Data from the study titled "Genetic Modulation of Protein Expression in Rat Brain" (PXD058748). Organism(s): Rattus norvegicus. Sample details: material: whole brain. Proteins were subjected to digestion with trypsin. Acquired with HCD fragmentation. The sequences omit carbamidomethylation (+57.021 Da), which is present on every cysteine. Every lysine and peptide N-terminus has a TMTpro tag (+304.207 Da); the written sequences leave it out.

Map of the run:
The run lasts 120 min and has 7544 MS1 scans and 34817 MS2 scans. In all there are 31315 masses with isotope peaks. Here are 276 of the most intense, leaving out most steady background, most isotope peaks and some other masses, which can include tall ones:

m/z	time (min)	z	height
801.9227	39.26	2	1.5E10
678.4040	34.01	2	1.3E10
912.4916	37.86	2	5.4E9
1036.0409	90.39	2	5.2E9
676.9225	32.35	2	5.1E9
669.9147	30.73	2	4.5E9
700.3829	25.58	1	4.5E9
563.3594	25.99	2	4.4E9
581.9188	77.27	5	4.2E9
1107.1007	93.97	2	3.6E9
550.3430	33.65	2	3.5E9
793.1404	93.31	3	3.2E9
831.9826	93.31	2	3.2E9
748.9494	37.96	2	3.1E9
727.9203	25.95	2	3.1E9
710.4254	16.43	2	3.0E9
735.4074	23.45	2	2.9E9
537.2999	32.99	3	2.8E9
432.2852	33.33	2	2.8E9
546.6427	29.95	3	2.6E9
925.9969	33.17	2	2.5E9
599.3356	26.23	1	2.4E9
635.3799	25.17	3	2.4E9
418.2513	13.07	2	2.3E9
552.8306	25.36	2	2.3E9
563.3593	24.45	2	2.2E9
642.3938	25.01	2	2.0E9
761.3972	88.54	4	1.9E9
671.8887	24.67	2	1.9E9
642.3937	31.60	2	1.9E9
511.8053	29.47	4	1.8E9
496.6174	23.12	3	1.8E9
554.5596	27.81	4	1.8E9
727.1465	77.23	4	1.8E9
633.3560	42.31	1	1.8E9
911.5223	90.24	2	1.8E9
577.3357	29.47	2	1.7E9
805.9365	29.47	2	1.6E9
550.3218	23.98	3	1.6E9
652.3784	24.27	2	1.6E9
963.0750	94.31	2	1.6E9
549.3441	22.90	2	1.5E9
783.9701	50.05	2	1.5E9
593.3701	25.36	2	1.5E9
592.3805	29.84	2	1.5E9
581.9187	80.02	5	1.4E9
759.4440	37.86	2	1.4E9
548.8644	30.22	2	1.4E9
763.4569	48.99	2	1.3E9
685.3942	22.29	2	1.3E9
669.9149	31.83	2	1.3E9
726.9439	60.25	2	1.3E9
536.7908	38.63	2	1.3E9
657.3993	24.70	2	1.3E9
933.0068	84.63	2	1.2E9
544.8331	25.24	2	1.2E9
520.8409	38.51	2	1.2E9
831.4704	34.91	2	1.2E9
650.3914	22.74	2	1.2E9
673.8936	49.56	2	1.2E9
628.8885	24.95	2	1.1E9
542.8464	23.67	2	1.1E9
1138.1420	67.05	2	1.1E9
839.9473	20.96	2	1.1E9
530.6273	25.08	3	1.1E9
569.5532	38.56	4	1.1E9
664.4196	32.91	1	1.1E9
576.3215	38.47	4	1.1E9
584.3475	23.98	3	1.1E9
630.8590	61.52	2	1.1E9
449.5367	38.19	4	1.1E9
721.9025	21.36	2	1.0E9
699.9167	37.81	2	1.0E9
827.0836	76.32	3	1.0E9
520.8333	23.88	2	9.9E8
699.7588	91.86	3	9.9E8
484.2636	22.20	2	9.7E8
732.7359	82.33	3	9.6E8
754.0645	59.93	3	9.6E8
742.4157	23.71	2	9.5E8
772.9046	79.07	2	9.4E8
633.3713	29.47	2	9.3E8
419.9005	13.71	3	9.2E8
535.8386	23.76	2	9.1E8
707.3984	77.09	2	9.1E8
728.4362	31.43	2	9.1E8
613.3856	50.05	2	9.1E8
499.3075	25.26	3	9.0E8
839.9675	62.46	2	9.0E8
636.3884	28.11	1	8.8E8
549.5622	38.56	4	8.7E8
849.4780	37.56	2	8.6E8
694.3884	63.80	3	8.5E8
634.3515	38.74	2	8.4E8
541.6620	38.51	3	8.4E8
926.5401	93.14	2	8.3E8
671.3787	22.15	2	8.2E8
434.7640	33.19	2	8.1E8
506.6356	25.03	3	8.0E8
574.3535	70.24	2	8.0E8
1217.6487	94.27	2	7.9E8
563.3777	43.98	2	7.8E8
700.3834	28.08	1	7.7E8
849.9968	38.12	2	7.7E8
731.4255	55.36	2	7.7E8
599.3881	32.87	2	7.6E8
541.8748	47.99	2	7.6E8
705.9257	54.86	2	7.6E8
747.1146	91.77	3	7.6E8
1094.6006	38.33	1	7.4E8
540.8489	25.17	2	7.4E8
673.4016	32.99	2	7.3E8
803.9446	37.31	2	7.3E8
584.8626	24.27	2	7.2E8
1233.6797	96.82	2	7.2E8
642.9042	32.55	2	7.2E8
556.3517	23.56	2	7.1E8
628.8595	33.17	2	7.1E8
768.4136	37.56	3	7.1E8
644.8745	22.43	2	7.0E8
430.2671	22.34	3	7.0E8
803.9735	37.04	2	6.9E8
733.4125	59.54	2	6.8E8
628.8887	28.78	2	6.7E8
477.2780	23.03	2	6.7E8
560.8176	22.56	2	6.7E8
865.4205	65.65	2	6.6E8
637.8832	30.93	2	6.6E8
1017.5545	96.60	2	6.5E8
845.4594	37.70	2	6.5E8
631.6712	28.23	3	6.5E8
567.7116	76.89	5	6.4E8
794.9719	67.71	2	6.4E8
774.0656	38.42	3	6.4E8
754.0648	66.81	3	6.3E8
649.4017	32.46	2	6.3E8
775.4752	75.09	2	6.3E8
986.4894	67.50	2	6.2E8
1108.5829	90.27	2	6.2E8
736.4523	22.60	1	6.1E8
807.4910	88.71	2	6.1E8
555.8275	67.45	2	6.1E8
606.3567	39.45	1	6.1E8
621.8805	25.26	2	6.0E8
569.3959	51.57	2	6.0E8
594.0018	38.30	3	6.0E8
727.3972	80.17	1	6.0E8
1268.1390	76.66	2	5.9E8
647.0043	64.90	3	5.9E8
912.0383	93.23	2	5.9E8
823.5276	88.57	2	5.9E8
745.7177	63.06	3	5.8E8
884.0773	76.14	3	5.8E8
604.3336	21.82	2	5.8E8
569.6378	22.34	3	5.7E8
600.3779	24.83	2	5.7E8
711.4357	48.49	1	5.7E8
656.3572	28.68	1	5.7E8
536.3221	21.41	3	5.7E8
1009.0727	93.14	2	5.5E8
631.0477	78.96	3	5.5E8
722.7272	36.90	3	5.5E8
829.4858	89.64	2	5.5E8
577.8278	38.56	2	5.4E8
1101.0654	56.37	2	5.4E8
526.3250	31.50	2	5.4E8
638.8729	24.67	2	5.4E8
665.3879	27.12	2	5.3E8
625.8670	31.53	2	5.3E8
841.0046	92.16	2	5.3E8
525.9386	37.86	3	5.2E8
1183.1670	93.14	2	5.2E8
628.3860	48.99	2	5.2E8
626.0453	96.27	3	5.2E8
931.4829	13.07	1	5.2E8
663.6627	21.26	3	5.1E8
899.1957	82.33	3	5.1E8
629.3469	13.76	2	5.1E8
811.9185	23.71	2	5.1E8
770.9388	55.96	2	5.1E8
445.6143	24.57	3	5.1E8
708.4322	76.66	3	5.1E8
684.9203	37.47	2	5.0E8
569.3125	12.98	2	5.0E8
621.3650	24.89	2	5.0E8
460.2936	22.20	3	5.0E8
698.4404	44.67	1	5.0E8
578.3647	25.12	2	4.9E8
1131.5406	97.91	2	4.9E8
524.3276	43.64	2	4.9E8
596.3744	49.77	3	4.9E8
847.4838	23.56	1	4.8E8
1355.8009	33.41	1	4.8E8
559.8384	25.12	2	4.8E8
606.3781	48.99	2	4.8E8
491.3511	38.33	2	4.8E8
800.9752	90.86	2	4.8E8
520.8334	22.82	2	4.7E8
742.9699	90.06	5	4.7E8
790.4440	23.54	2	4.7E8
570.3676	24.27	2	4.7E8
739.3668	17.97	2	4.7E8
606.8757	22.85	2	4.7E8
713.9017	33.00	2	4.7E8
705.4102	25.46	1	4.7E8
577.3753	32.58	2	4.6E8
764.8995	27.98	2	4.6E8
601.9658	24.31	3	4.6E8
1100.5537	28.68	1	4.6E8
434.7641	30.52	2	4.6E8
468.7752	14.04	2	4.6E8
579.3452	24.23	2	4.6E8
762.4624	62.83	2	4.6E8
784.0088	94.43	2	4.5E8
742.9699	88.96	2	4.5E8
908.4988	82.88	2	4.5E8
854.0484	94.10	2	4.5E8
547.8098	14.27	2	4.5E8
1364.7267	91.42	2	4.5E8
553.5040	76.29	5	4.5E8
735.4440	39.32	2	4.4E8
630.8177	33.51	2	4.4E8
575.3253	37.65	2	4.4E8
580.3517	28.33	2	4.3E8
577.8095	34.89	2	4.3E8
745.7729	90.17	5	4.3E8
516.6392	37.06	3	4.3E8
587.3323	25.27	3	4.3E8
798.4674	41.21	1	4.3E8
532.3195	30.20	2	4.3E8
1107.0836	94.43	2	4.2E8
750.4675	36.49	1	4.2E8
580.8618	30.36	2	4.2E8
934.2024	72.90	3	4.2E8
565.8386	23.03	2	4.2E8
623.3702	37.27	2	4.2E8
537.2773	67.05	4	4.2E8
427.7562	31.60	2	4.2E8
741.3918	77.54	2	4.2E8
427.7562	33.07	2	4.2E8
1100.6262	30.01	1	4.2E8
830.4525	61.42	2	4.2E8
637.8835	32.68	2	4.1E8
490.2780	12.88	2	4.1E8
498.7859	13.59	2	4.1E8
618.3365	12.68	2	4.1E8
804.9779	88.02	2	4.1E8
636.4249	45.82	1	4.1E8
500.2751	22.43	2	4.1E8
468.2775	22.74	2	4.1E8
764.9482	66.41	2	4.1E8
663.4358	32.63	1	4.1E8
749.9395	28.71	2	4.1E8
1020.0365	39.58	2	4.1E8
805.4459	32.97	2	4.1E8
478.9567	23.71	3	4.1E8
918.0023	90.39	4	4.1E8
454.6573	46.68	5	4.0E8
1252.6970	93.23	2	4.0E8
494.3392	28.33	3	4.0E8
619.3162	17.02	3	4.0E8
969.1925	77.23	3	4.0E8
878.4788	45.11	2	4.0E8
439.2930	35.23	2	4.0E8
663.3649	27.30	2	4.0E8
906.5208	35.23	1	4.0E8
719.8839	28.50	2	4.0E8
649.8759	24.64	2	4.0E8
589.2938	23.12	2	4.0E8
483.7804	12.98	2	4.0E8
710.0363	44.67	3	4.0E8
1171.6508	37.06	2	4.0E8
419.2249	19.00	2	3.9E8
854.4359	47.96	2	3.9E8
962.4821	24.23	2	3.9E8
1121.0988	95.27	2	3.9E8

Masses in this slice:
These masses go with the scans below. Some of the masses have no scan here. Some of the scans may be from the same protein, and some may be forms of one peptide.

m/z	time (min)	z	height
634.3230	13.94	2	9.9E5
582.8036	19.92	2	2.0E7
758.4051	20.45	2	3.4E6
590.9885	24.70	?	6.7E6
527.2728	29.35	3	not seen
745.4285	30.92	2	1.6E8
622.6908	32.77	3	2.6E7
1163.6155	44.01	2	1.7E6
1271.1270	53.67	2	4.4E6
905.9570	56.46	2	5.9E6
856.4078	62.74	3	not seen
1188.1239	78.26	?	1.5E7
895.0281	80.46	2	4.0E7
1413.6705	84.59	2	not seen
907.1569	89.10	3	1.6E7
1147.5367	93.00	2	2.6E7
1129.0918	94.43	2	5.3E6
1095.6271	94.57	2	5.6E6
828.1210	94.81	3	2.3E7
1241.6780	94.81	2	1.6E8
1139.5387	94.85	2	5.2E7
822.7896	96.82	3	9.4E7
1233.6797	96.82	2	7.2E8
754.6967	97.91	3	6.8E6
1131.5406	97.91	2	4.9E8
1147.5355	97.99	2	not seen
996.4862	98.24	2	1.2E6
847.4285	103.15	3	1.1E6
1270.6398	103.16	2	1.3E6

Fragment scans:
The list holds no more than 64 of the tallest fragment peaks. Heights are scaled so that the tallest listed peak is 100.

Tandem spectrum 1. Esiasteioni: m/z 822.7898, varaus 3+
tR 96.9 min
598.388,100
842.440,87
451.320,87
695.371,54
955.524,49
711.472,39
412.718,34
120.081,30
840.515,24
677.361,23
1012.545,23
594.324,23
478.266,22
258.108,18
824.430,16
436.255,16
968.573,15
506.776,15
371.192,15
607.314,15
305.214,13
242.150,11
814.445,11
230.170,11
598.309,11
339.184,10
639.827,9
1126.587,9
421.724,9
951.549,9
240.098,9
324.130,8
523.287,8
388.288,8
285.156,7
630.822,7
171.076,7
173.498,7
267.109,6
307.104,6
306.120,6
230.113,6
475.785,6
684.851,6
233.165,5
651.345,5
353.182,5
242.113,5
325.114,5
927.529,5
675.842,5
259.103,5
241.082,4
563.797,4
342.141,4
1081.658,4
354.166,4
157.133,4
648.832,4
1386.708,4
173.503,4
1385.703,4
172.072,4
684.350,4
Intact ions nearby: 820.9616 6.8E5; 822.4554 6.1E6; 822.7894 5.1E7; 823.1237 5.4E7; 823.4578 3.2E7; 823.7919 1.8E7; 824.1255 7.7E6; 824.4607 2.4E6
Labelled peaks: 451.320 [y1 +K]; 598.388 [y2 +F]; 711.472 [y3 +L]; 840.515 [y4 +E]; 968.573 [y5 +Q]; 1081.658 [y6 +I]; 436.255 [b1 +M]; 523.287 [b2 +S]; 594.324 [b3 +A]; 695.371 [b4 +T]; 842.440 [b5 +F]; 955.524 [b6 +I]; 1012.545 [b7 +G]; 1126.587 [b8 +N]; 1385.703 [b11 +STA]; 951.549 [y5-NH3]; 475.785 [y5-H2O 2+]; 677.361 [b4-H2O]; 824.430 [b5-H2O]; 814.445 [a5]; 927.529 [a6]; 172.072 [internal GN]; 230.113 [internal QE-CO]; 240.098 [internal QE-H2O]; 242.150 [internal IQ]; 258.108 [internal QE]; 259.103 [internal GNS]; 285.156 [internal IGN]; 353.182 [internal IQE-H2O]; 371.192 [internal IQE]; 120.081 [immonium F]; 305.214 [intact tag]; 1386.708 [b11 13C]
Ranked matches:
1. MSATFIGNSTAIQELFK 95%
Source protein: Tubulin beta-2A chain (Tubb2a, P85108) (or a close relative)

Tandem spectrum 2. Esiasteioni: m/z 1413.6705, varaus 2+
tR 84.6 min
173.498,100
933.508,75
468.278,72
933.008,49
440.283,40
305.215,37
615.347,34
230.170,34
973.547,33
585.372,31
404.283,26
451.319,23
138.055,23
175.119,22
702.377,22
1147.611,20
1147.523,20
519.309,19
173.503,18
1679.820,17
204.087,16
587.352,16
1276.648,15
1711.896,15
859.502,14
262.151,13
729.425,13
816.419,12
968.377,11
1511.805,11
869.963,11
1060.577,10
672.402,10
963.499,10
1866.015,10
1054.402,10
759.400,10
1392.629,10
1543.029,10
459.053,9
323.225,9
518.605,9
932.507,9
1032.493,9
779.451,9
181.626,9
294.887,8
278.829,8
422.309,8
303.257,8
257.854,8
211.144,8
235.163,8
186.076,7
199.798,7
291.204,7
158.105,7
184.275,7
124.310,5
Labelled peaks: 175.119 [y1 +R]; 262.151 [y2 +S]; 585.372 [y5 +PLL]; 672.402 [y6 +S]; 729.425 [y7 +G]; 973.547 [y9 +PF]; 1060.577 [y10 +S]; 1147.611 [y11 +S]; 1276.648 [y12 +E]; 1679.820 [y17]; 468.278 [b1 +Y]; 615.347 [b2 +F]; 702.377 [b3 +S]; 759.400 [b4 +G]; 816.419 [b5 +G]; 1032.493 [b7 +ES]; 1147.523 [b8 +D]; 1392.629 [b11 +TGS]; 440.283 [a1]; 587.352 [a2]; 305.215 [intact tag]
Ranked matches:
1. YFSGGESDTGSSAESSPFGSPLLSR 99%
Source protein: C2 calcium-dependent domain containing 4C (C2cd4c, A0ABK0LDH7)

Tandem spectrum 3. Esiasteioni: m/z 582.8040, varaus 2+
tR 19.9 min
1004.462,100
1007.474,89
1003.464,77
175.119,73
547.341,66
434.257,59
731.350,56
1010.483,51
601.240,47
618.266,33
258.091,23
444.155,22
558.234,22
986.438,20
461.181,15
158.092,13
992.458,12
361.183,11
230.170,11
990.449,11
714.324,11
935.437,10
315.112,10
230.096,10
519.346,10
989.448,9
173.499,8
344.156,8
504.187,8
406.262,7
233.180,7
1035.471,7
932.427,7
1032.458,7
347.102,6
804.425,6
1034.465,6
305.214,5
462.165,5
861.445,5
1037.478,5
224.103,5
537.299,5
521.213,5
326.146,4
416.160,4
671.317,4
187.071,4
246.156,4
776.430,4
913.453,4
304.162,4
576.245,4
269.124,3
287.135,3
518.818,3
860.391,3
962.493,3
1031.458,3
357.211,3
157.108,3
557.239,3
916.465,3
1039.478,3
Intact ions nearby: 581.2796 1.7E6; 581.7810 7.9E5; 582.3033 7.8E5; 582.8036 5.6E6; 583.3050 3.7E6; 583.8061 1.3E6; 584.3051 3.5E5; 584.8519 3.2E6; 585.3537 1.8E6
Labelled peaks: 175.119 [y1 +R]; 304.162 [y2 +E]; 361.183 [y3 +G]; 521.213 [y4 +C]; 618.266 [y5 +P]; 731.350 [y6 +L]; 434.257 [b1 +E]; 547.341 [b2 +L]; 804.425 [b4 +PC]; 861.445 [b5 +G]; 157.108 [y1-H2O]; 158.092 [y1-NH3]; 287.135 [y2-NH3]; 344.156 [y3-NH3]; 504.187 [y4-NH3]; 601.240 [y5-NH3]; 714.324 [y6-NH3]; 406.262 [a1]; 519.346 [a2]; 776.430 [a4]; 187.071 [internal GE]; 230.096 [internal PC-CO]; 258.091 [internal PC]; 315.112 [internal PCG]; 347.102 [internal CGE]; 444.155 [internal PCGE]; 305.214 [intact tag]
Ranked matches:
1. ELPCGER 99%
Source protein: A-type voltage-gated potassium channel KCND2 (Kcnd2, Q63881) (or a close relative)

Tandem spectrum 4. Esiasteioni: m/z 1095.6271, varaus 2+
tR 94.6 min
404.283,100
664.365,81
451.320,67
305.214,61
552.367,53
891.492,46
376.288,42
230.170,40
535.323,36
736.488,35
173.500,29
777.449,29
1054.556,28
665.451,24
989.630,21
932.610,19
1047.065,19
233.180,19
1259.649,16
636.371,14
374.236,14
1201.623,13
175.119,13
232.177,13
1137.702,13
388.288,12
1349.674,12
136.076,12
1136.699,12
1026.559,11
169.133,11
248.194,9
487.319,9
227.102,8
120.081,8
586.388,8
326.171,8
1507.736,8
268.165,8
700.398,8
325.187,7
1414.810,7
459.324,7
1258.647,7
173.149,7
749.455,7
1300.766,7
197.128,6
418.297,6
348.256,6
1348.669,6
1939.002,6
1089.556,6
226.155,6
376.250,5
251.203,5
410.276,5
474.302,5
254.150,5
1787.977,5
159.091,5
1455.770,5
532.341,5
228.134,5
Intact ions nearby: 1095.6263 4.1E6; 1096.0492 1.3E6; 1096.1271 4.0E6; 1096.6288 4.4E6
Labelled peaks: 451.320 [y1 +K]; 552.367 [y2 +T]; 665.451 [y3 +L]; 736.488 [y4 +A]; 932.610 [y6 +PV]; 989.630 [y7 +G]; 1136.699 [y8 +F]; 404.283 [b1 +V]; 535.323 [b2 +M]; 664.365 [b3 +E]; 777.449 [b4 +I]; 891.492 [b5 +N]; 1054.556 [b6 +Y]; 1201.623 [b7 +F]; 1258.647 [b8 +G]; 376.288 [a1]; 636.371 [a3]; 749.455 [a4]; 1026.559 [a6]; 169.133 [internal PV-CO]; 197.128 [internal PV]; 228.134 [internal IN]; 254.150 [internal GPV]; 268.165 [internal PVA]; 325.187 [internal GPVA]; 120.081 [immonium F]; 136.076 [immonium Y]; 305.214 [intact tag]; 1137.702 [y8 13C]
Ranked matches:
1. VMEINYFGPVALTK 99%
Source protein: Dehydrogenase/reductase SDR family member 7B (Dhrs7b, Q5RJY4)

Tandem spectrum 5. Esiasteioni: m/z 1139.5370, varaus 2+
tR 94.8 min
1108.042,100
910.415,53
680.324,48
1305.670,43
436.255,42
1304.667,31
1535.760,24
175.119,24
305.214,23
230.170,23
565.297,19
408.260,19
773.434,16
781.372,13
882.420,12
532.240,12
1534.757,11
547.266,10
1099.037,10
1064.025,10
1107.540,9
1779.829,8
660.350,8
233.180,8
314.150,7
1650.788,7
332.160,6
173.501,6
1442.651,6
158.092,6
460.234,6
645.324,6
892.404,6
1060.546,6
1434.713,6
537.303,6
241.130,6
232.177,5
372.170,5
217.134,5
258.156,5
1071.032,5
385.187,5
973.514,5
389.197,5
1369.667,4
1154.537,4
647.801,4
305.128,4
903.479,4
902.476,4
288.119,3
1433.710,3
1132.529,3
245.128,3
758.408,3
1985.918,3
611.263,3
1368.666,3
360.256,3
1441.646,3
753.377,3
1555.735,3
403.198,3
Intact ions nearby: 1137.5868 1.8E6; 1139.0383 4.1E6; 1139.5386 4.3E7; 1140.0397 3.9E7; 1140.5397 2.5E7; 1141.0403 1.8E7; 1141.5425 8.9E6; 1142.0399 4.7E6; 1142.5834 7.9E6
Labelled peaks: 175.119 [y1 +R]; 611.263 [y5]; 1368.666 [y12]; 436.255 [b1 +M]; 565.297 [b2 +E]; 680.324 [b3 +D]; 781.372 [b4 +T]; 910.415 [b5 +E]; 1154.537 [b7 +PF]; 1441.646 [b10 +SAE]; 158.092 [y1-NH3]; 258.156 [y2-CH4SO]; 305.128 [y2-NH3]; 389.197 [y3-CH4SO]; 460.234 [y4-CH4SO]; 547.266 [y5-CH4SO]; 660.350 [y6-CH4SO]; 773.434 [y7-CH4SO]; 902.476 [y8-CH4SO]; 973.514 [y9-CH4SO]; 1060.546 [y10-CH4SO]; 1304.667 [y12-CH4SO]; 1433.710 [y13-CH4SO]; 1534.757 [y14-CH4SO]; 892.404 [b5-H2O]; 408.260 [a1]; 537.303 [a2]; 753.377 [a4]; 882.420 [a5]; 1107.540 [parent-CH4SO 2+]; 288.119 [internal SAE]; 314.150 [internal PFS-H2O]; 332.160 [internal PFS]; 403.198 [internal PFSA]; 532.240 [internal PFSAE]; 645.324 [internal PFSAEL]; 305.214 [intact tag]; 903.479 [y8-CH4SO 13C]; 1305.670 [y12-CH4SO 13C]; 1369.667 [y12 13C]; 1434.713 [y13-CH4SO 13C]
Ranked matches:
1. MEDTEPFSAELLSAMM(ox)R 85%
2. MEDTEPFSAELLSAM(ox)MR 15%
The doubt is over which residue is modified.
Source protein: Guanine nucleotide-binding protein G(o) subunit alpha (Gnao1, P59215)

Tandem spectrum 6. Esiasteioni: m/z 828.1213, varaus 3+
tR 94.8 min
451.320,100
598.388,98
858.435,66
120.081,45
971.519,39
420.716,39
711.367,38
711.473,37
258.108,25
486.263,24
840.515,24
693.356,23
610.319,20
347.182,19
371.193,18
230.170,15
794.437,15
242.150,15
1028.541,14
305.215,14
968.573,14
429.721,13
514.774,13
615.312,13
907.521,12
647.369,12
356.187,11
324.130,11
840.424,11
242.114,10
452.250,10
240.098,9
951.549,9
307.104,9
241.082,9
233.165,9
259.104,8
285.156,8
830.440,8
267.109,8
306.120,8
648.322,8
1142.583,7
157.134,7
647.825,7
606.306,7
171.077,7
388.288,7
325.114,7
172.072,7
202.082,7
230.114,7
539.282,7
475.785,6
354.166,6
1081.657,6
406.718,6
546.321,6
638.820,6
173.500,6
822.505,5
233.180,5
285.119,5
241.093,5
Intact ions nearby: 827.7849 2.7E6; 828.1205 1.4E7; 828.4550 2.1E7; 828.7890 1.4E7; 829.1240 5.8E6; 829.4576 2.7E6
Relative to scan 1, this peptide measures about 15.99 Da heavier. The peaks in common include scan 1's y1, y2, y3, y4, y5 and y6. Shifted by that mass: that scan's b1 to 452.250, b2 to 539.282, b3 to 610.319, b4 to 711.367, b5 to 858.435.
Labelled peaks: 451.320 [y1 +K]; 598.388 [y2 +F]; 711.473 [y3 +L]; 840.515 [y4 +E]; 968.573 [y5 +Q]; 1081.657 [y6 +I]; 452.250 [b1 +M(ox)]; 539.282 [b2 +S]; 610.319 [b3 +A]; 711.367 [b4 +T]; 858.435 [b5 +F]; 971.519 [b6 +I]; 1028.541 [b7 +G]; 1142.583 [b8 +N]; 822.505 [y4-H2O]; 951.549 [y5-NH3]; 475.785 [y5-H2O 2+]; 546.321 [b3-CH4SO]; 647.369 [b4-CH4SO]; 693.356 [b4-H2O]; 794.437 [b5-CH4SO]; 840.424 [b5-H2O]; 907.521 [b6-CH4SO]; 830.440 [a5]; 172.072 [internal GN]; 202.082 [internal NS]; 230.114 [internal QE-CO]; 240.098 [internal QE-H2O]; 241.093 [internal GNS-H2O]; 242.150 [internal IQ]; 258.108 [internal QE]; 259.104 [internal GNS]; 285.156 [internal IGN]; 371.193 [internal IQE]; 120.081 [immonium F]; 305.215 [intact tag]
Ranked matches:
1. M(ox)SATFIGNSTAIQELFK 90%
2. M(ox)ASTFIGNSTAIQELFK 5%
More than one sequence is compatible with the scan.
Source protein: Tubulin beta-2A chain (Tubb2a, P85108) (or a close relative)

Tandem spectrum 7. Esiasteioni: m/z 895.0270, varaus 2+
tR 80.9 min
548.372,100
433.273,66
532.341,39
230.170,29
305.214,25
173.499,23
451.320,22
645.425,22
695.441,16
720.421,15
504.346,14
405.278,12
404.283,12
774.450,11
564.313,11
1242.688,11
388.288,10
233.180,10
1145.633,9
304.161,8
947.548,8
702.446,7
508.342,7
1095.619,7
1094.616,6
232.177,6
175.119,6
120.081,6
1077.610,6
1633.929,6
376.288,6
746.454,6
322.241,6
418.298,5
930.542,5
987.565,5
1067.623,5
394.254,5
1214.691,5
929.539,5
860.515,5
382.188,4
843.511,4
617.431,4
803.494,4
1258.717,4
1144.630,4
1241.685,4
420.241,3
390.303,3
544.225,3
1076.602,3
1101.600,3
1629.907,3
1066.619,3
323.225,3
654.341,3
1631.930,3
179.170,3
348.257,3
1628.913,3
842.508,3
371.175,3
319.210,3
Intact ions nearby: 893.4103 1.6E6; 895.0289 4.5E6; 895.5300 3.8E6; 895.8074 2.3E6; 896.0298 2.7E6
Labelled peaks: 451.320 [y1 +K]; 548.372 [y2 +P]; 695.441 [y3 +F]; 842.508 [y4 +F]; 929.539 [y5 +S]; 1144.630 [y8 +GTG]; 433.273 [b1 +Q]; 532.341 [b2 +V]; 645.425 [b3 +I]; 702.446 [b4 +G]; 803.494 [b5 +T]; 860.515 [b6 +G]; 947.548 [b7 +S]; 1094.616 [b8 +F]; 1241.685 [b9 +F]; 1076.602 [b8-H2O]; 405.278 [a1]; 504.346 [a2]; 617.431 [a3]; 1066.619 [a8]; 120.081 [immonium F]; 305.214 [intact tag]; 930.542 [y5 13C]; 1095.619 [b8 13C]
Ranked matches:
1. QVIGTGSFFPK 99%
Source protein: Four and a half LIM domains protein 1 (Fhl1, Q9WUH4)

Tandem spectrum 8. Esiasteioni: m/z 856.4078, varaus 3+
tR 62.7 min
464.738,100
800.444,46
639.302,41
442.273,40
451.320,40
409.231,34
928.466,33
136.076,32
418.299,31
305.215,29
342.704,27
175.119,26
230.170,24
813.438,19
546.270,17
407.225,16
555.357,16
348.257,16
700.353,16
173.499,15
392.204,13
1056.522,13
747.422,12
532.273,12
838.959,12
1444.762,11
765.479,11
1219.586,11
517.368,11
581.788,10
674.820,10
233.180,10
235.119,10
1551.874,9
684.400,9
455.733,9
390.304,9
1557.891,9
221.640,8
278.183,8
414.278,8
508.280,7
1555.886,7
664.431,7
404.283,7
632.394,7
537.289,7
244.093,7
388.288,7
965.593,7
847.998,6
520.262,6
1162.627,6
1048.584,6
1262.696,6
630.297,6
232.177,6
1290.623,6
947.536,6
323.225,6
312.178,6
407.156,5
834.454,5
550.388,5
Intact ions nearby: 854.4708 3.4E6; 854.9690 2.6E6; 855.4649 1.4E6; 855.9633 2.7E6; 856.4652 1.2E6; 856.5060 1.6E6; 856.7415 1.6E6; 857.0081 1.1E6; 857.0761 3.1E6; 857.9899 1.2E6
Labelled peaks: 175.119 [y1 +R]; 312.178 [y2 +H]; 409.231 [y3 +P]; 537.289 [y4 +Q]; 700.353 [y5 +Y]; 1056.522 [y8 +QDL]; 1219.586 [y9 +Y]; 1290.623 [y10 +A]; 442.273 [b1 +H]; 221.640 [b1 2+]; 555.357 [b2 +L]; 278.183 [b2 2+]; 684.400 [b3 +E]; 342.704 [b3 2+]; 813.438 [b4 +E]; 407.225 [b4 2+]; 928.466 [b5 +D]; 464.738 [b5 2+]; 546.270 [b6 2+ +Y]; 581.788 [b7 2+ +A]; 639.302 [b8 2+ +D]; 674.820 [b9 2+ +A]; 392.204 [y3-NH3]; 520.262 [y4-NH3]; 455.733 [b5-H2O 2+]; 630.297 [b8-H2O 2+]; 414.278 [a1]; 235.119 [internal PH]; 244.093 [internal QD]; 407.156 [internal YQD]; 136.076 [immonium Y]; 305.215 [intact tag]
Ranked matches:
1. HLEEDYADAYQDLYQPHR 98%
Source protein: Voltage-dependent L-type calcium channel subunit beta-3 (Cacnb3, P54287)

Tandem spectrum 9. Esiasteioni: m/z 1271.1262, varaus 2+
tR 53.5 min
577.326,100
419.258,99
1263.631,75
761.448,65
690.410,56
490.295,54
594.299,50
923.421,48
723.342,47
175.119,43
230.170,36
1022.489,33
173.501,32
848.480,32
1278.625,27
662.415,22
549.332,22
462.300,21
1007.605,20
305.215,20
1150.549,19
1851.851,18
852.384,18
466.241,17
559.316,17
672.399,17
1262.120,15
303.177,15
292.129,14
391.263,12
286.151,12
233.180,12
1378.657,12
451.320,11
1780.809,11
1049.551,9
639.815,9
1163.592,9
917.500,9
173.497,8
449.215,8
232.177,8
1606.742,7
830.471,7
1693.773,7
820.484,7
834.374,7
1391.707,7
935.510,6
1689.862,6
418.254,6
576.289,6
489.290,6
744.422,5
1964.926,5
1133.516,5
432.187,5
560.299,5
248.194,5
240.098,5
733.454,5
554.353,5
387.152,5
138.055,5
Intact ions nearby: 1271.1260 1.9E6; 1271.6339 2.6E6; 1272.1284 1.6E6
Labelled peaks: 175.119 [y1 +R]; 303.177 [y2 +Q]; 466.241 [y3 +Y]; 594.299 [y4 +Q]; 723.342 [y5 +E]; 852.384 [y6 +E]; 923.421 [y7 +A]; 1022.489 [y8 +V]; 1150.549 [y9 +Q]; 1263.631 [y10 +L]; 1378.657 [y11 +D]; 1606.742 [y13 +NN]; 1693.773 [y14 +S]; 1780.809 [y15 +S]; 1851.851 [y16 +A]; 1964.926 [y17 +L]; 419.258 [b1 +N]; 490.295 [b2 +A]; 577.326 [b3 +S]; 690.410 [b4 +L]; 761.448 [b5 +A]; 848.480 [b6 +S]; 935.510 [b7 +S]; 1049.551 [b8 +N]; 1163.592 [b9 +N]; 1278.625 [b10 +D]; 1391.707 [b11 +L]; 1689.862 [b14 +QVA]; 286.151 [y2-NH3]; 449.215 [y3-NH3]; 576.289 [y4-H2O]; 834.374 [y6-H2O]; 1133.516 [y9-NH3]; 559.316 [b3-H2O]; 560.299 [b3-NH3]; 672.399 [b4-H2O]; 744.422 [b5-NH3]; 830.471 [b6-H2O]; 917.500 [b7-H2O]; 391.263 [a1]; 462.300 [a2]; 549.332 [a3]; 662.415 [a4]; 733.454 [a5]; 820.484 [a6]; 1262.120 [parent-H2O 2+]; 292.129 [internal QY]; 387.152 [internal EEQ]; 305.215 [intact tag]
Ranked matches:
1. NASLASSNNDLQVAEEQYQR 99%
Source protein: Golgin A3 (Golga3, D3ZLD5)

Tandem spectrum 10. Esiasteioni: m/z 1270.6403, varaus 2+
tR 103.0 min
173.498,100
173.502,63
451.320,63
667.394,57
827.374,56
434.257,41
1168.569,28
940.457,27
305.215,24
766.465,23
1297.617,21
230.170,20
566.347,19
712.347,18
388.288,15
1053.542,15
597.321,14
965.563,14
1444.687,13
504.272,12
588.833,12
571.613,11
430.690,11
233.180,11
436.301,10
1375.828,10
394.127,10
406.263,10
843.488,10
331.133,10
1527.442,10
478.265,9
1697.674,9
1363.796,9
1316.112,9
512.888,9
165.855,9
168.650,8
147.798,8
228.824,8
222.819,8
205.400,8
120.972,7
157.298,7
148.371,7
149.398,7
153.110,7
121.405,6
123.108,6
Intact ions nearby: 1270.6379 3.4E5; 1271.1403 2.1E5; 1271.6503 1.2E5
Labelled peaks: 451.320 [y1 +K]; 566.347 [y2 +D]; 667.394 [y3 +T]; 766.465 [y4 +V]; 965.563 [y6 +QA]; 434.257 [b1 +E]; 597.321 [b2 +Y]; 712.347 [b3 +D]; 827.374 [b4 +D]; 940.457 [b5 +L]; 1053.542 [b6 +L]; 1168.569 [b7 +D]; 1297.617 [b8 +E]; 1444.687 [b9 +F]; 406.263 [a1]; 394.127 [internal YDD]; 305.215 [intact tag]
Ranked matches:
1. EYDDLLDEFMQAVTDK 99%
Source protein: Malic enzyme (Me3, A0A0G2K4C6)

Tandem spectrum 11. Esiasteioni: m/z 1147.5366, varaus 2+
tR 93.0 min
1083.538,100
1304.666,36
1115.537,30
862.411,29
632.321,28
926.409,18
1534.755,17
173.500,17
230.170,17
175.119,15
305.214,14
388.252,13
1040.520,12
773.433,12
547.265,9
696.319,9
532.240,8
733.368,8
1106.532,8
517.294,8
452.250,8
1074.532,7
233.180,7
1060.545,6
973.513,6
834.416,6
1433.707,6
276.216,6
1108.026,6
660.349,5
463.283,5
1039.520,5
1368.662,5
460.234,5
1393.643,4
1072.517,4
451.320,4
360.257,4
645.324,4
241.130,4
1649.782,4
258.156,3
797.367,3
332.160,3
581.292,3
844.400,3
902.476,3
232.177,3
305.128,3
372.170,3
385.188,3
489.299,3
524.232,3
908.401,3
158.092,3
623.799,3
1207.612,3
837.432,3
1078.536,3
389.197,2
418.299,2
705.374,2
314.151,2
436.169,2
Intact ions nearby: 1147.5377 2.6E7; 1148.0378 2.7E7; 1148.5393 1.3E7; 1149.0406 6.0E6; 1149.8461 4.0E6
Relative to scan 5, the neutral mass is about 16.00 Da heavier. Recurring here: scan 5's y1 and y12. Shifted by that mass: that scan's b1 to 452.250, b2 to 581.292, b3 to 696.319, b4 to 797.367, b5 to 926.409.
Labelled peaks: 175.119 [y1 +R]; 524.232 [y4 +AMM(ox)]; 837.432 [y7 +LLS]; 1368.662 [y12]; 452.250 [b1 +M(ox)]; 581.292 [b2 +E]; 696.319 [b3 +D]; 797.367 [b4 +T]; 926.409 [b5 +E]; 158.092 [y1-NH3]; 258.156 [y2-CH4SO]; 305.128 [y2-NH3]; 389.197 [y3-CH4SO]; 436.169 [y3-NH3]; 460.234 [y4-CH4SO]; 547.265 [y5-CH4SO]; 660.349 [y6-CH4SO]; 773.433 [y7-CH4SO]; 902.476 [y8-CH4SO]; 973.513 [y9-CH4SO]; 1060.545 [y10-CH4SO]; 1106.532 [y10-H2O]; 1207.612 [y11-CH4SO]; 1304.666 [y12-CH4SO]; 1433.707 [y13-CH4SO]; 1534.755 [y14-CH4SO]; 1649.782 [y15-CH4SO]; 517.294 [b2-CH4SO]; 632.321 [b3-CH4SO]; 733.368 [b4-CH4SO]; 862.411 [b5-CH4SO]; 908.401 [b5-H2O]; 1393.643 [b10-CH4SO]; 1115.537 [parent-CH4SO 2+]; 305.214 [intact tag]
Ranked matches:
1. M(ox)EDTEPFSAELLSAMM(ox)R 75%
2. M(ox)EDTEPFSAELLSAM(ox)MR 15%
The doubt is over which residue is modified.
Source protein: Guanine nucleotide-binding protein G(o) subunit alpha (Gnao1, P59215)

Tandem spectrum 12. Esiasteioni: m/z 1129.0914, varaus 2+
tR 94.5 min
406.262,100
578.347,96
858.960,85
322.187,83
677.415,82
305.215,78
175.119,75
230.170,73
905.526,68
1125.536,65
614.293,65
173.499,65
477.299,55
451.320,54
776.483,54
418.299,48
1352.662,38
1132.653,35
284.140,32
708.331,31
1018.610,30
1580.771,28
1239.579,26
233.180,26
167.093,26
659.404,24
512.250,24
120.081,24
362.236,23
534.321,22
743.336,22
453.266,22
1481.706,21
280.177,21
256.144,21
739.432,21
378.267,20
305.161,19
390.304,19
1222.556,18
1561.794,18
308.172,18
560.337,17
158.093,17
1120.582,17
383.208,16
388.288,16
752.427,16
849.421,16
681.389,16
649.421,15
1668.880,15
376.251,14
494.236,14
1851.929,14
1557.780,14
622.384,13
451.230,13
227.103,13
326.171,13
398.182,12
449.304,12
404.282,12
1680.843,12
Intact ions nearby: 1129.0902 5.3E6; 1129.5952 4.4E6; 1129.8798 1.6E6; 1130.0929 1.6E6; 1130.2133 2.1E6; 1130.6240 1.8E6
Labelled peaks: 175.119 [y1 +R]; 322.187 [y2 +F]; 451.230 [y3 +E]; 614.293 [y4 +Y]; 743.336 [y5 +E]; 1125.536 [y8 +PWV]; 1239.579 [y9 +N]; 1352.662 [y10 +L]; 1481.706 [y11 +E]; 1580.771 [y12 +V]; 1851.929 [y15 +ATV]; 406.262 [b1 +T]; 477.299 [b2 +A]; 578.347 [b3 +T]; 677.415 [b4 +V]; 776.483 [b5 +V]; 905.526 [b6 +E]; 1018.610 [b7 +L]; 1132.653 [b8 +N]; 158.093 [y1-NH3]; 305.161 [y2-NH3]; 1222.556 [y9-NH3]; 560.337 [b3-H2O]; 659.404 [b4-H2O]; 378.267 [a1]; 449.304 [a2]; 649.421 [a4]; 1120.582 [parent-NH3 2+]; 256.144 [internal PW-CO]; 284.140 [internal PW]; 383.208 [internal PWV]; 398.182 [internal NPW]; 512.250 [internal PWVE]; 120.081 [immonium F]; 305.215 [intact tag]
Ranked matches:
1. TATVVELNPWVEYEFR 99%
Source protein: Contactin-3 (Cntn3, Q62682)

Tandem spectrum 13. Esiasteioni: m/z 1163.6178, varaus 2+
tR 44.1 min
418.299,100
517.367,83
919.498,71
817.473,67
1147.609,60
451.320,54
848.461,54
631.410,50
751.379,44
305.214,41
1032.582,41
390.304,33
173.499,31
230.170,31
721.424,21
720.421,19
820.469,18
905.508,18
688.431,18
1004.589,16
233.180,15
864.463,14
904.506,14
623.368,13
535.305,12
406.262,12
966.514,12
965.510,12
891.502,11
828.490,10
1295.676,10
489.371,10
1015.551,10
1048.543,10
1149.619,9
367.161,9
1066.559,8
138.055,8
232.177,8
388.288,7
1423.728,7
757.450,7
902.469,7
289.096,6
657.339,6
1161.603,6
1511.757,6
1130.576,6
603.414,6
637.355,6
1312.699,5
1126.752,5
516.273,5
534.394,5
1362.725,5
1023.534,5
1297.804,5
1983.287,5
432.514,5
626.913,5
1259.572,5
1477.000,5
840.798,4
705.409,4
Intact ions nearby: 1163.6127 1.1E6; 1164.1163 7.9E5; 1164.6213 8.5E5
Labelled peaks: 451.320 [y1 +K]; 623.368 [y3 +GD]; 720.421 [y4 +P]; 817.473 [y5 +P]; 904.506 [y6 +S]; 1161.603 [y8 +EQ]; 406.262 [b1 +T]; 535.305 [b2 +E]; 751.379 [b4 +TD]; 864.463 [b5 +I]; 965.510 [b6 +T]; 1066.559 [b7 +T]; 1048.543 [b7-H2O]; 1147.609 [b8-H2O]; 367.161 [internal PPGD]; 305.214 [intact tag]; 966.514 [b6 13C]
Ranked matches:
1. TETDITTVEQSPPGDK 99%
Source protein: Biorientation of chromosomes in cell division 1-like 1 (Bod1l1, M0RC54)

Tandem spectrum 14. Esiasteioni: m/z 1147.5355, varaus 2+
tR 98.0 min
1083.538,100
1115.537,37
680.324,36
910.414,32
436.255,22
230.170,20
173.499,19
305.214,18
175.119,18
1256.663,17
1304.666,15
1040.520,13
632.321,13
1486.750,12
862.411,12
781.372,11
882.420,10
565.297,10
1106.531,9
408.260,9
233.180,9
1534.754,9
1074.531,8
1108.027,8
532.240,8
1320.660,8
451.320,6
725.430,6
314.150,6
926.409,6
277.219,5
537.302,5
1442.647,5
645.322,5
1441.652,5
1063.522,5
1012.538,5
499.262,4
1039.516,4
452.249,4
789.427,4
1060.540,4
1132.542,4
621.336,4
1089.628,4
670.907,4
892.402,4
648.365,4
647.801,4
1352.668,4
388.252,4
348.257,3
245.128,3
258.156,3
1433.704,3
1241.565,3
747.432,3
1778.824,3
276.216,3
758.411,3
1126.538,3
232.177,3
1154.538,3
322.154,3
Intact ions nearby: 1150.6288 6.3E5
Against scan 5, the neutral mass is about 16.00 Da heavier. Recurring here: that scan's b1, b2, b3, b4, b5, b7, b10 and y1.
Labelled peaks: 175.119 [y1 +R]; 322.154 [y2 +M(ox)]; 436.255 [b1 +M]; 565.297 [b2 +E]; 680.324 [b3 +D]; 781.372 [b4 +T]; 910.414 [b5 +E]; 1154.538 [b7 +PF]; 1241.565 [b8 +S]; 1441.652 [b10 +AE]; 258.156 [y2-CH4SO]; 789.427 [y7-CH4SO]; 1320.660 [y12-CH4SO]; 892.402 [b5-H2O]; 408.260 [a1]; 537.302 [a2]; 882.420 [a5]; 1126.538 [a7]; 1115.537 [parent-CH4SO 2+]; 532.240 [internal PFSAE]; 645.322 [internal PFSAEL]; 305.214 [intact tag]; 1442.647 [b10 13C]
Ranked matches:
1. MEDTEPFSAELLSAM(ox)M(ox)R 99%
Source protein: Guanine nucleotide-binding protein G(o) subunit alpha (Gnao1, P59215)

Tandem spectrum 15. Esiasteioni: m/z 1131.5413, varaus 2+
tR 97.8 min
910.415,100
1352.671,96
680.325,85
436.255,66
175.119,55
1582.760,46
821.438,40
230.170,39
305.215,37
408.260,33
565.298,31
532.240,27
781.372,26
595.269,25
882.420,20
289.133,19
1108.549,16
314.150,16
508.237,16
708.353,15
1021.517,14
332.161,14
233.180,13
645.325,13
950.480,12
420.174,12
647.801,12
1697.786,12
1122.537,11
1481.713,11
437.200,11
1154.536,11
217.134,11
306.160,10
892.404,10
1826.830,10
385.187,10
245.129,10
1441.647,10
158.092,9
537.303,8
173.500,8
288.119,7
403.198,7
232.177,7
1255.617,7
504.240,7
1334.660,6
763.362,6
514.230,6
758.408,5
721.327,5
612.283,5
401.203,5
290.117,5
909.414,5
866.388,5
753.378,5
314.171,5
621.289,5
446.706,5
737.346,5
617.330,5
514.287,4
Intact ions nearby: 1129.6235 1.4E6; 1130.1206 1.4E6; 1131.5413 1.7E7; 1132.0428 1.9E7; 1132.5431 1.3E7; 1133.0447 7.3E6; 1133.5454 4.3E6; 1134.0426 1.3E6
Compared with scan 5, the neutral mass is about 15.99 Da lighter. Recurring here: that scan's b1, b2, b3, b4, b5, b7, b10 and y1. Moved by the same mass: that scan's y5 to 595.269, y12 to 1352.671.
Labelled peaks: 175.119 [y1 +R]; 306.160 [y2 +M]; 437.200 [y3 +M]; 508.237 [y4 +A]; 595.269 [y5 +S]; 708.353 [y6 +L]; 821.438 [y7 +L]; 950.480 [y8 +E]; 1021.517 [y9 +A]; 1108.549 [y10 +S]; 1255.617 [y11 +F]; 1352.671 [y12 +P]; 1481.713 [y13 +E]; 1582.760 [y14 +T]; 1697.786 [y15 +D]; 1826.830 [y16 +E]; 436.255 [b1 +M]; 565.298 [b2 +E]; 680.325 [b3 +D]; 781.372 [b4 +T]; 910.415 [b5 +E]; 1154.536 [b7 +PF]; 1441.647 [b10 +SAE]; 158.092 [y1-NH3]; 289.133 [y2-NH3]; 420.174 [y3-NH3]; 1334.660 [y12-H2O]; 763.362 [b4-H2O]; 892.404 [b5-H2O]; 408.260 [a1]; 537.303 [a2]; 753.378 [a4]; 882.420 [a5]; 1122.537 [parent-H2O 2+]; 217.134 [internal PF-CO]; 245.129 [internal PF]; 288.119 [internal SAE]; 290.117 [internal SAM]; 314.150 [internal PFS-H2O]; 314.171 [internal AEL]; 332.161 [internal PFS]; 401.203 [internal SAEL]; 403.198 [internal PFSA]; 532.240 [internal PFSAE]; 645.325 [internal PFSAEL]; 305.215 [intact tag]
Ranked matches:
1. MEDTEPFSAELLSAMMR 99%
Source protein: Guanine nucleotide-binding protein G(o) subunit alpha (Gnao1, P59215)

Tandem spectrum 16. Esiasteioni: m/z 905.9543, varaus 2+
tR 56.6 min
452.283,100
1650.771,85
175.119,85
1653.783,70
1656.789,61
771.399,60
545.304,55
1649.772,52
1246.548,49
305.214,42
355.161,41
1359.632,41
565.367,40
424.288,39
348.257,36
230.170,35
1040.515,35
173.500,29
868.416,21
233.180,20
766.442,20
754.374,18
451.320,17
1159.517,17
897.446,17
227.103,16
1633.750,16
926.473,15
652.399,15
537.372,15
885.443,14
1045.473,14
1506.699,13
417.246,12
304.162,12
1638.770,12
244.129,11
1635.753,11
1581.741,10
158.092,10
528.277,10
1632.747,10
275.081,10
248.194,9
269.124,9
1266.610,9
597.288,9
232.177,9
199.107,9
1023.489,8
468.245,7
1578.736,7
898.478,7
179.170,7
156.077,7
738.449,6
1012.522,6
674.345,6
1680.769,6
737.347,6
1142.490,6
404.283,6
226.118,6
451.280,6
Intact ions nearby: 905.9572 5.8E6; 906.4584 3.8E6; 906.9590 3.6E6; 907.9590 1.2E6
Labelled peaks: 175.119 [y1 +R]; 304.162 [y2 +E]; 417.246 [y3 +L]; 545.304 [y4 +Q]; 674.345 [y5 +E]; 771.399 [y6 +P]; 885.443 [y7 +N]; 1045.473 [y8 +C]; 1159.517 [y9 +N]; 1246.548 [y10 +S]; 1359.632 [y11 +L]; 452.283 [b1 +F]; 565.367 [b2 +L]; 652.399 [b3 +S]; 766.442 [b4 +N]; 926.473 [b5 +C]; 1040.515 [b6 +N]; 1266.610 [b8 +PE]; 158.092 [y1-NH3]; 528.277 [y4-NH3]; 754.374 [y6-NH3]; 868.416 [y7-NH3]; 1142.490 [y9-NH3]; 1023.489 [b6-NH3]; 424.288 [a1]; 537.372 [a2]; 738.449 [a4]; 898.478 [a5]; 1012.522 [a6]; 897.446 [parent-NH3 2+]; 199.107 [internal PE-CO]; 227.103 [internal PE]; 275.081 [internal NC]; 355.161 [internal PEQ]; 468.245 [internal PEQL]; 597.288 [internal PEQLE]; 305.214 [intact tag]
Ranked matches:
1. FLSNCNPEQLER 99%
Source protein: Small ribosomal subunit protein mS29 (Dap3, A6J6B2)

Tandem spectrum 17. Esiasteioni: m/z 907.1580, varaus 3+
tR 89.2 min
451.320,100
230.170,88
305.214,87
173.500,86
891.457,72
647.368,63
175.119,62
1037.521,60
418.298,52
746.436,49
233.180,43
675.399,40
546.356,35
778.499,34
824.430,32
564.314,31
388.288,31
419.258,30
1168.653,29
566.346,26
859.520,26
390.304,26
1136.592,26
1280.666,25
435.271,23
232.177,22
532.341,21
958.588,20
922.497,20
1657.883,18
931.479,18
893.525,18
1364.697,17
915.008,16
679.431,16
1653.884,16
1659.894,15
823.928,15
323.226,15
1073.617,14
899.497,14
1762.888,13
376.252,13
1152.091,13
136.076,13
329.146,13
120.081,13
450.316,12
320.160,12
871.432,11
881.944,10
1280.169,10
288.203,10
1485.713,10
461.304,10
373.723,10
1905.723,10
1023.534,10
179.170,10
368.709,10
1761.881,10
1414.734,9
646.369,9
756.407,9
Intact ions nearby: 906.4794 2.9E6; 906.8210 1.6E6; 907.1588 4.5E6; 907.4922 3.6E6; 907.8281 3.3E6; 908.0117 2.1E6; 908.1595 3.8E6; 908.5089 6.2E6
Labelled peaks: 175.119 [y1 +R]; 288.203 [y2 +I]; 435.271 [y3 +F]; 564.314 [y4 +E]; 891.457 [y7 +PTE]; 823.928 [y10 2+ +CYK]; 1761.881 [y11 +D]; 418.298 [b1 +L]; 546.356 [b2 +Q]; 675.399 [b3 +E]; 746.436 [b4 +A]; 859.520 [b5 +L]; 958.588 [b6 +V]; 1073.617 [b7 +D]; 915.008 [b10 2+ +CYK]; 390.304 [a1]; 329.146 [internal QEA]; 756.407 [internal CYK]; 871.432 [internal DCYK]; 120.081 [immonium F]; 136.076 [immonium Y]; 305.214 [intact tag]; 1762.888 [y11 13C]
Ranked matches:
1. LQEALVDCYKPTEEFIR 99%
Source protein: Protein phosphatase 1 regulatory subunit 14C (Ppp1r14c, Q8R4R9)
Probably co-isolated: NLDFQDVLDK (2+), giving 451.320 [y1]; 532.341 [b2]; 566.346 [y2]; 647.368 [b3]; 679.431 [y3]; 778.499 [y4]; 893.525 [y5]; 922.497 [b5]; 1037.521 [b6]; 1136.592 [b7]; 1168.653 [y7]; 1364.697 [b9]

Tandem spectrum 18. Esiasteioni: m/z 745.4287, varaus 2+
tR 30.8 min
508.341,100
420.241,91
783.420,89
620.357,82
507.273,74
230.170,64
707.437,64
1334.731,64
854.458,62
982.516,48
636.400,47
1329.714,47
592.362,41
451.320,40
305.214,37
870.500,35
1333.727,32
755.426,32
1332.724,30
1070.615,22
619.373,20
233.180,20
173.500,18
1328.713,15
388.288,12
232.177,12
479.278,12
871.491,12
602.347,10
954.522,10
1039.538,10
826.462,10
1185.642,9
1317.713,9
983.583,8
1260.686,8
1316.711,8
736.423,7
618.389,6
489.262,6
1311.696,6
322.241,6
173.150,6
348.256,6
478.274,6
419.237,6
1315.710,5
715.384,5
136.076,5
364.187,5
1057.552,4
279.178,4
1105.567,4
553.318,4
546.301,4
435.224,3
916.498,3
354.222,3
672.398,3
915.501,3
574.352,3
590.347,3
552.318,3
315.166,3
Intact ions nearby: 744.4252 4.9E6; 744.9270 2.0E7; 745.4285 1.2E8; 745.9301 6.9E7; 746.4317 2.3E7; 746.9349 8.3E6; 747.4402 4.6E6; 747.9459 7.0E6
Labelled peaks: 451.320 [y1 +K]; 508.341 [y2 +G]; 636.400 [y3 +Q]; 707.437 [y4 +A]; 354.222 [y4 2+]; 870.500 [y5 +Y]; 983.583 [y6 +L]; 1070.615 [y7 +S]; 420.241 [b1 +D]; 507.273 [b2 +S]; 620.357 [b3 +L]; 783.420 [b4 +Y]; 854.458 [b5 +A]; 982.516 [b6 +Q]; 1039.538 [b7 +G]; 618.389 [y3-H2O]; 619.373 [y3-NH3]; 489.262 [b2-H2O]; 602.347 [b3-H2O]; 479.278 [a2]; 592.362 [a3]; 755.426 [a4]; 826.462 [a5]; 954.522 [a6]; 736.423 [parent-H2O 2+]; 364.187 [internal SLY]; 435.224 [internal SLYA]; 136.076 [immonium Y]; 305.214 [intact tag]
Ranked matches:
1. DSLYAQGK 99%
Source protein: Large ribosomal subunit protein eL42 (Rpl36a, P83883)

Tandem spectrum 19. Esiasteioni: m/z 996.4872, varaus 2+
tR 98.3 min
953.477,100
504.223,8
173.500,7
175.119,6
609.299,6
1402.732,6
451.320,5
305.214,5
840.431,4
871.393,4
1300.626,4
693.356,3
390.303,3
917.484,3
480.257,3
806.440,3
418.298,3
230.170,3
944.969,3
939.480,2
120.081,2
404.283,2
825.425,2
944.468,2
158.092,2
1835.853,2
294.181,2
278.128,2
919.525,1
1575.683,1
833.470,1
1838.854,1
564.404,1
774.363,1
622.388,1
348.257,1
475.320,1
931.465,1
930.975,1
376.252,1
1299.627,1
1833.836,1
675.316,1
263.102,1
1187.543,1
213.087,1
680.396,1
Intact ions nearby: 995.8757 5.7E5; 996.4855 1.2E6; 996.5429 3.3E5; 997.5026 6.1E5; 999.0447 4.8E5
Labelled peaks: 175.119 [y1 +R]; 480.257 [y4 +FSA]; 609.299 [y5 +E]; 871.393 [y7 +FD]; 1299.627 [y11]; 418.298 [b1 +I]; 693.356 [b3 +CD]; 806.440 [b4 +L]; 919.525 [b5 +L]; 158.092 [y1-NH3]; 390.303 [a1]; 120.081 [immonium F]; 305.214 [intact tag]
Ranked matches:
1. ICDLLSDFDEFSAR 99%
Source protein: Adenylosuccinate synthetase (Adss1, A0A8I6G9X7)

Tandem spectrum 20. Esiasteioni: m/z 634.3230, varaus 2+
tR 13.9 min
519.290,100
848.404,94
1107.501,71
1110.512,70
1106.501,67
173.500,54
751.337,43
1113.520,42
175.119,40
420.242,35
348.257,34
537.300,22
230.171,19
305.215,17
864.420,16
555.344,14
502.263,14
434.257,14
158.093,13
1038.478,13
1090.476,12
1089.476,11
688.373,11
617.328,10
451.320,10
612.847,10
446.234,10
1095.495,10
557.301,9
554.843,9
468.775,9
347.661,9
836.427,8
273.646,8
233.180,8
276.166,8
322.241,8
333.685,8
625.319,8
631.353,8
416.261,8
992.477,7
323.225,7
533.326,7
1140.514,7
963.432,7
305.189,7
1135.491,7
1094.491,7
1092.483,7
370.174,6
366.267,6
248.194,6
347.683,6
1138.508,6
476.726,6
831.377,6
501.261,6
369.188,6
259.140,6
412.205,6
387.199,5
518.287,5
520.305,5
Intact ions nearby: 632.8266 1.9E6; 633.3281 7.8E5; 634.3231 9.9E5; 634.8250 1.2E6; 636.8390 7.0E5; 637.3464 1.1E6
Labelled peaks: 175.119 [y1 +R]; 276.166 [y2 +T]; 631.353 [y6]; 688.373 [y7 +G]; 848.404 [y8 +C]; 420.242 [b1 +D]; 751.337 [b5]; 864.420 [b6 +L]; 992.477 [b7 +Q]; 158.093 [y1-NH3]; 259.140 [y2-NH3]; 387.199 [y3-NH3]; 557.301 [y5-NH3]; 831.377 [y8-NH3]; 836.427 [a6]; 625.319 [parent-H2O 2+]; 305.215 [intact tag]
Ranked matches:
1. DCGGGLQTR 99%
Source protein: Adhesion G protein-coupled receptor B1 (Adgrb1, C0HL12)

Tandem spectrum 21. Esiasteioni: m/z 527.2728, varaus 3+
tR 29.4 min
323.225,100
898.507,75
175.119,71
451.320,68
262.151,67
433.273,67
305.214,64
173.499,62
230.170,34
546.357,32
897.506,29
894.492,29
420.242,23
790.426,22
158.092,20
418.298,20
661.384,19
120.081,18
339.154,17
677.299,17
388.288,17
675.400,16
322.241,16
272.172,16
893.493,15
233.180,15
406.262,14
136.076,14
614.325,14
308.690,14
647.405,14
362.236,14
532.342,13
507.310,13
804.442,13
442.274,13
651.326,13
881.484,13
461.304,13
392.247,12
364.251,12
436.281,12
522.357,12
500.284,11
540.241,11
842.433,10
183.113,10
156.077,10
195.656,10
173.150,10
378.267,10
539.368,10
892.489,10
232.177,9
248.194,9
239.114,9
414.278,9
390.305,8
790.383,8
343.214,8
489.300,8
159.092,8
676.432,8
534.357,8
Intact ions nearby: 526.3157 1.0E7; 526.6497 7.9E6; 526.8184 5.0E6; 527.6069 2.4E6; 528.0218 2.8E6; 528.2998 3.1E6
Labelled peaks: 175.119 [y1 +R]; 262.151 [y2 +S]; 540.241 [y4 +YD]; 677.299 [y5 +H]; 339.154 [y5 2+]; 790.383 [y6 +I]; 418.298 [b1 +I]; 532.342 [b2 +N]; 661.384 [b3 +E]; 790.426 [b4 +E]; 158.092 [y1-NH3]; 651.326 [b8-NH3 2+]; 390.305 [a1]; 136.076 [immonium Y]; 305.214 [intact tag]
Ranked matches:
1. INEEIHYDSR 99%
Source protein: Biorientation of chromosomes in cell division 1-like 1 (Bod1l1, M0RC54)

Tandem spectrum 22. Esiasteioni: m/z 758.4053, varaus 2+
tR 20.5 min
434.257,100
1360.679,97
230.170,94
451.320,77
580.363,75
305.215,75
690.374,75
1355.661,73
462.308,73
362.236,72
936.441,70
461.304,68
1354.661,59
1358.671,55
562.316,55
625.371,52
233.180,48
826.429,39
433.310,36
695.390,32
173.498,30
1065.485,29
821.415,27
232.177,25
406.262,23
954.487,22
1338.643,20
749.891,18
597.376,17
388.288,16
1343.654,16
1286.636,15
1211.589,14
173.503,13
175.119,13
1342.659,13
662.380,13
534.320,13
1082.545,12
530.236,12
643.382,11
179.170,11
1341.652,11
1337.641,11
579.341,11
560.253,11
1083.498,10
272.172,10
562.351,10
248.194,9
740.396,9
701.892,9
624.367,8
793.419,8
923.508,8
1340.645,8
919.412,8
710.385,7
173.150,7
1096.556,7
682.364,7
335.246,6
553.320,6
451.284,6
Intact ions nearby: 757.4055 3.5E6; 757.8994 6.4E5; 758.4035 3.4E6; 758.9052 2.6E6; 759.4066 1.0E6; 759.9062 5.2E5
Labelled peaks: 451.320 [y1 +K]; 580.363 [y2 +E]; 695.390 [y3 +D]; 826.429 [y4 +M]; 954.487 [y5 +Q]; 1082.545 [y6 +Q]; 434.257 [b1 +E]; 562.316 [b2 +Q]; 690.374 [b3 +Q]; 821.415 [b4 +M]; 936.441 [b5 +D]; 1065.485 [b6 +E]; 433.310 [y1-H2O]; 562.351 [y2-H2O]; 919.412 [b5-NH3]; 406.262 [a1]; 534.320 [a2]; 662.380 [a3]; 793.419 [a4]; 749.891 [parent-NH3 2+]; 305.215 [intact tag]
Ranked matches:
1. EQQMDEK 99%
Source protein: Rabenosyn, RAB effector (Rbsn, D3ZL11)

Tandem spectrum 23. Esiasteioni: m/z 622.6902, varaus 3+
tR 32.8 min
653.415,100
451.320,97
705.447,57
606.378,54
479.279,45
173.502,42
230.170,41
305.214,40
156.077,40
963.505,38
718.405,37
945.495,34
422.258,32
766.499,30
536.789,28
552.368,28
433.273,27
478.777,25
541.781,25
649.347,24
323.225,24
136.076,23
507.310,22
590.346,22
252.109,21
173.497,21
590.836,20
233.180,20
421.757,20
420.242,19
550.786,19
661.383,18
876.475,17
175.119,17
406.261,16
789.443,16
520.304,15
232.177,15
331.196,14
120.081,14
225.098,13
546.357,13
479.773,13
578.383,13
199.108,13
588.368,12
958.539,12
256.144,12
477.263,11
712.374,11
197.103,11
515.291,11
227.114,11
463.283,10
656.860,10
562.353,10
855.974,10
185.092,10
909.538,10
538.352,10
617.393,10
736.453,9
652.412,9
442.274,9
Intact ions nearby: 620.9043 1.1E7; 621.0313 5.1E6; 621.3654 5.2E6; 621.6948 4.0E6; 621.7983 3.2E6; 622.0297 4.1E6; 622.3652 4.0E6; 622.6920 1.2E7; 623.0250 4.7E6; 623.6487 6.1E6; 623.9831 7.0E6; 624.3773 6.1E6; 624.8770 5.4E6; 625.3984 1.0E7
Labelled peaks: 451.320 [y1 +K]; 552.368 [y2 +T]; 653.415 [y3 +T]; 766.499 [y4 +I]; 420.242 [b1 +D]; 477.263 [b2 +G]; 590.346 [b3 +L]; 661.383 [b4 +A]; 718.405 [b5 +G]; 789.443 [b6 +A]; 876.475 [b7 +S]; 963.505 [b8 +S]; 550.786 [b9 2+ +H]; 945.495 [b8-H2O]; 541.781 [b9-H2O 2+]; 562.353 [a3]; 305.214 [intact tag]
Ranked matches:
1. DGLAGASSHITTK 99%
Source protein: GDNF family receptor alpha-1 (Gfra1, Q62997)

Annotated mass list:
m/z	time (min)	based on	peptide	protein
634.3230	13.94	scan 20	DCGGGLQTR	Adgrb1
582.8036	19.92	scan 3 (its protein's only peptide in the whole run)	ELPCGER	Kcnd2 (or a close relative) (rests on one peptide)
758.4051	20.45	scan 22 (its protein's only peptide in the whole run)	EQQMDEK	Rbsn (rests on one peptide)
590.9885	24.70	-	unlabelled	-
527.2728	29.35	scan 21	INEEIHYDSR	Bod1l1
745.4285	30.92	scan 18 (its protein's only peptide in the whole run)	DSLYAQGK	Rpl36a (rests on one peptide)
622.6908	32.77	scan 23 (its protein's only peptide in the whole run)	DGLAGASSHITTK	Gfra1 (rests on one peptide)
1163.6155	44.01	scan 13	TETDITTVEQSPPGDK	Bod1l1
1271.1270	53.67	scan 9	NASLASSNNDLQVAEEQYQR	Golga3
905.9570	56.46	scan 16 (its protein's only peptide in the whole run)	FLSNCNPEQLER	Dap3 (rests on one peptide)
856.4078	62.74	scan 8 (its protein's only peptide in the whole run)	HLEEDYADAYQDLYQPHR	Cacnb3 (rests on one peptide)
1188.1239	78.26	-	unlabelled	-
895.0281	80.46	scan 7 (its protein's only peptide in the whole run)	QVIGTGSFFPK	Fhl1 (rests on one peptide)
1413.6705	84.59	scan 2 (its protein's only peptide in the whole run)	YFSGGESDTGSSAESSPFGSPLLSR	C2cd4c (rests on one peptide)
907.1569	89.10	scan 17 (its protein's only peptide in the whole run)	LQEALVDCYKPTEEFIR	Ppp1r14c (rests on one peptide)
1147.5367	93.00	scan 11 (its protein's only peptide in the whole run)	M(ox)EDTEPFSAELLSAMM(ox)R (site uncertain)	Gnao1 (rests on one peptide)
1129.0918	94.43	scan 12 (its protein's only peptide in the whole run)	TATVVELNPWVEYEFR	Cntn3 (rests on one peptide)
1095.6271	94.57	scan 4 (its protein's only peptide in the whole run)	VMEINYFGPVALTK	Dhrs7b (rests on one peptide)
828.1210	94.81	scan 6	M(ox)SATFIGNSTAIQELFK	Tubb2a (or a close relative)
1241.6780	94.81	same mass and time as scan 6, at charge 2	M(ox)SATFIGNSTAIQELFK	Tubb2a (or a close relative)
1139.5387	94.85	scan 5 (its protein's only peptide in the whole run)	MEDTEPFSAELLSAMM(ox)R (site uncertain)	Gnao1 (rests on one peptide)
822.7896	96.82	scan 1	MSATFIGNSTAIQELFK	Tubb2a (or a close relative)
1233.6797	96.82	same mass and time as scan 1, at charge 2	MSATFIGNSTAIQELFK	Tubb2a (or a close relative)
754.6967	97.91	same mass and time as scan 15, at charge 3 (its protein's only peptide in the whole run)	MEDTEPFSAELLSAMMR	Gnao1 (rests on one peptide)
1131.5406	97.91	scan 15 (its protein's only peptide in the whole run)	MEDTEPFSAELLSAMMR	Gnao1 (rests on one peptide)
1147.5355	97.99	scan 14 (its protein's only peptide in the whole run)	MEDTEPFSAELLSAM(ox)M(ox)R	Gnao1 (rests on one peptide)
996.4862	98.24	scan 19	ICDLLSDFDEFSAR	Adss1
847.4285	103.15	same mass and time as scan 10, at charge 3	EYDDLLDEFMQAVTDK	Me3
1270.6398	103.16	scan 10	EYDDLLDEFMQAVTDK	Me3

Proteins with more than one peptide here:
- Scans 13 and 21: 2 peptides of Biorientation of chromosomes in cell division 1-like 1 (Bod1l1, M0RC54). These scans cover residues 2667-2676 and 2837-2852 of its 3039 residues.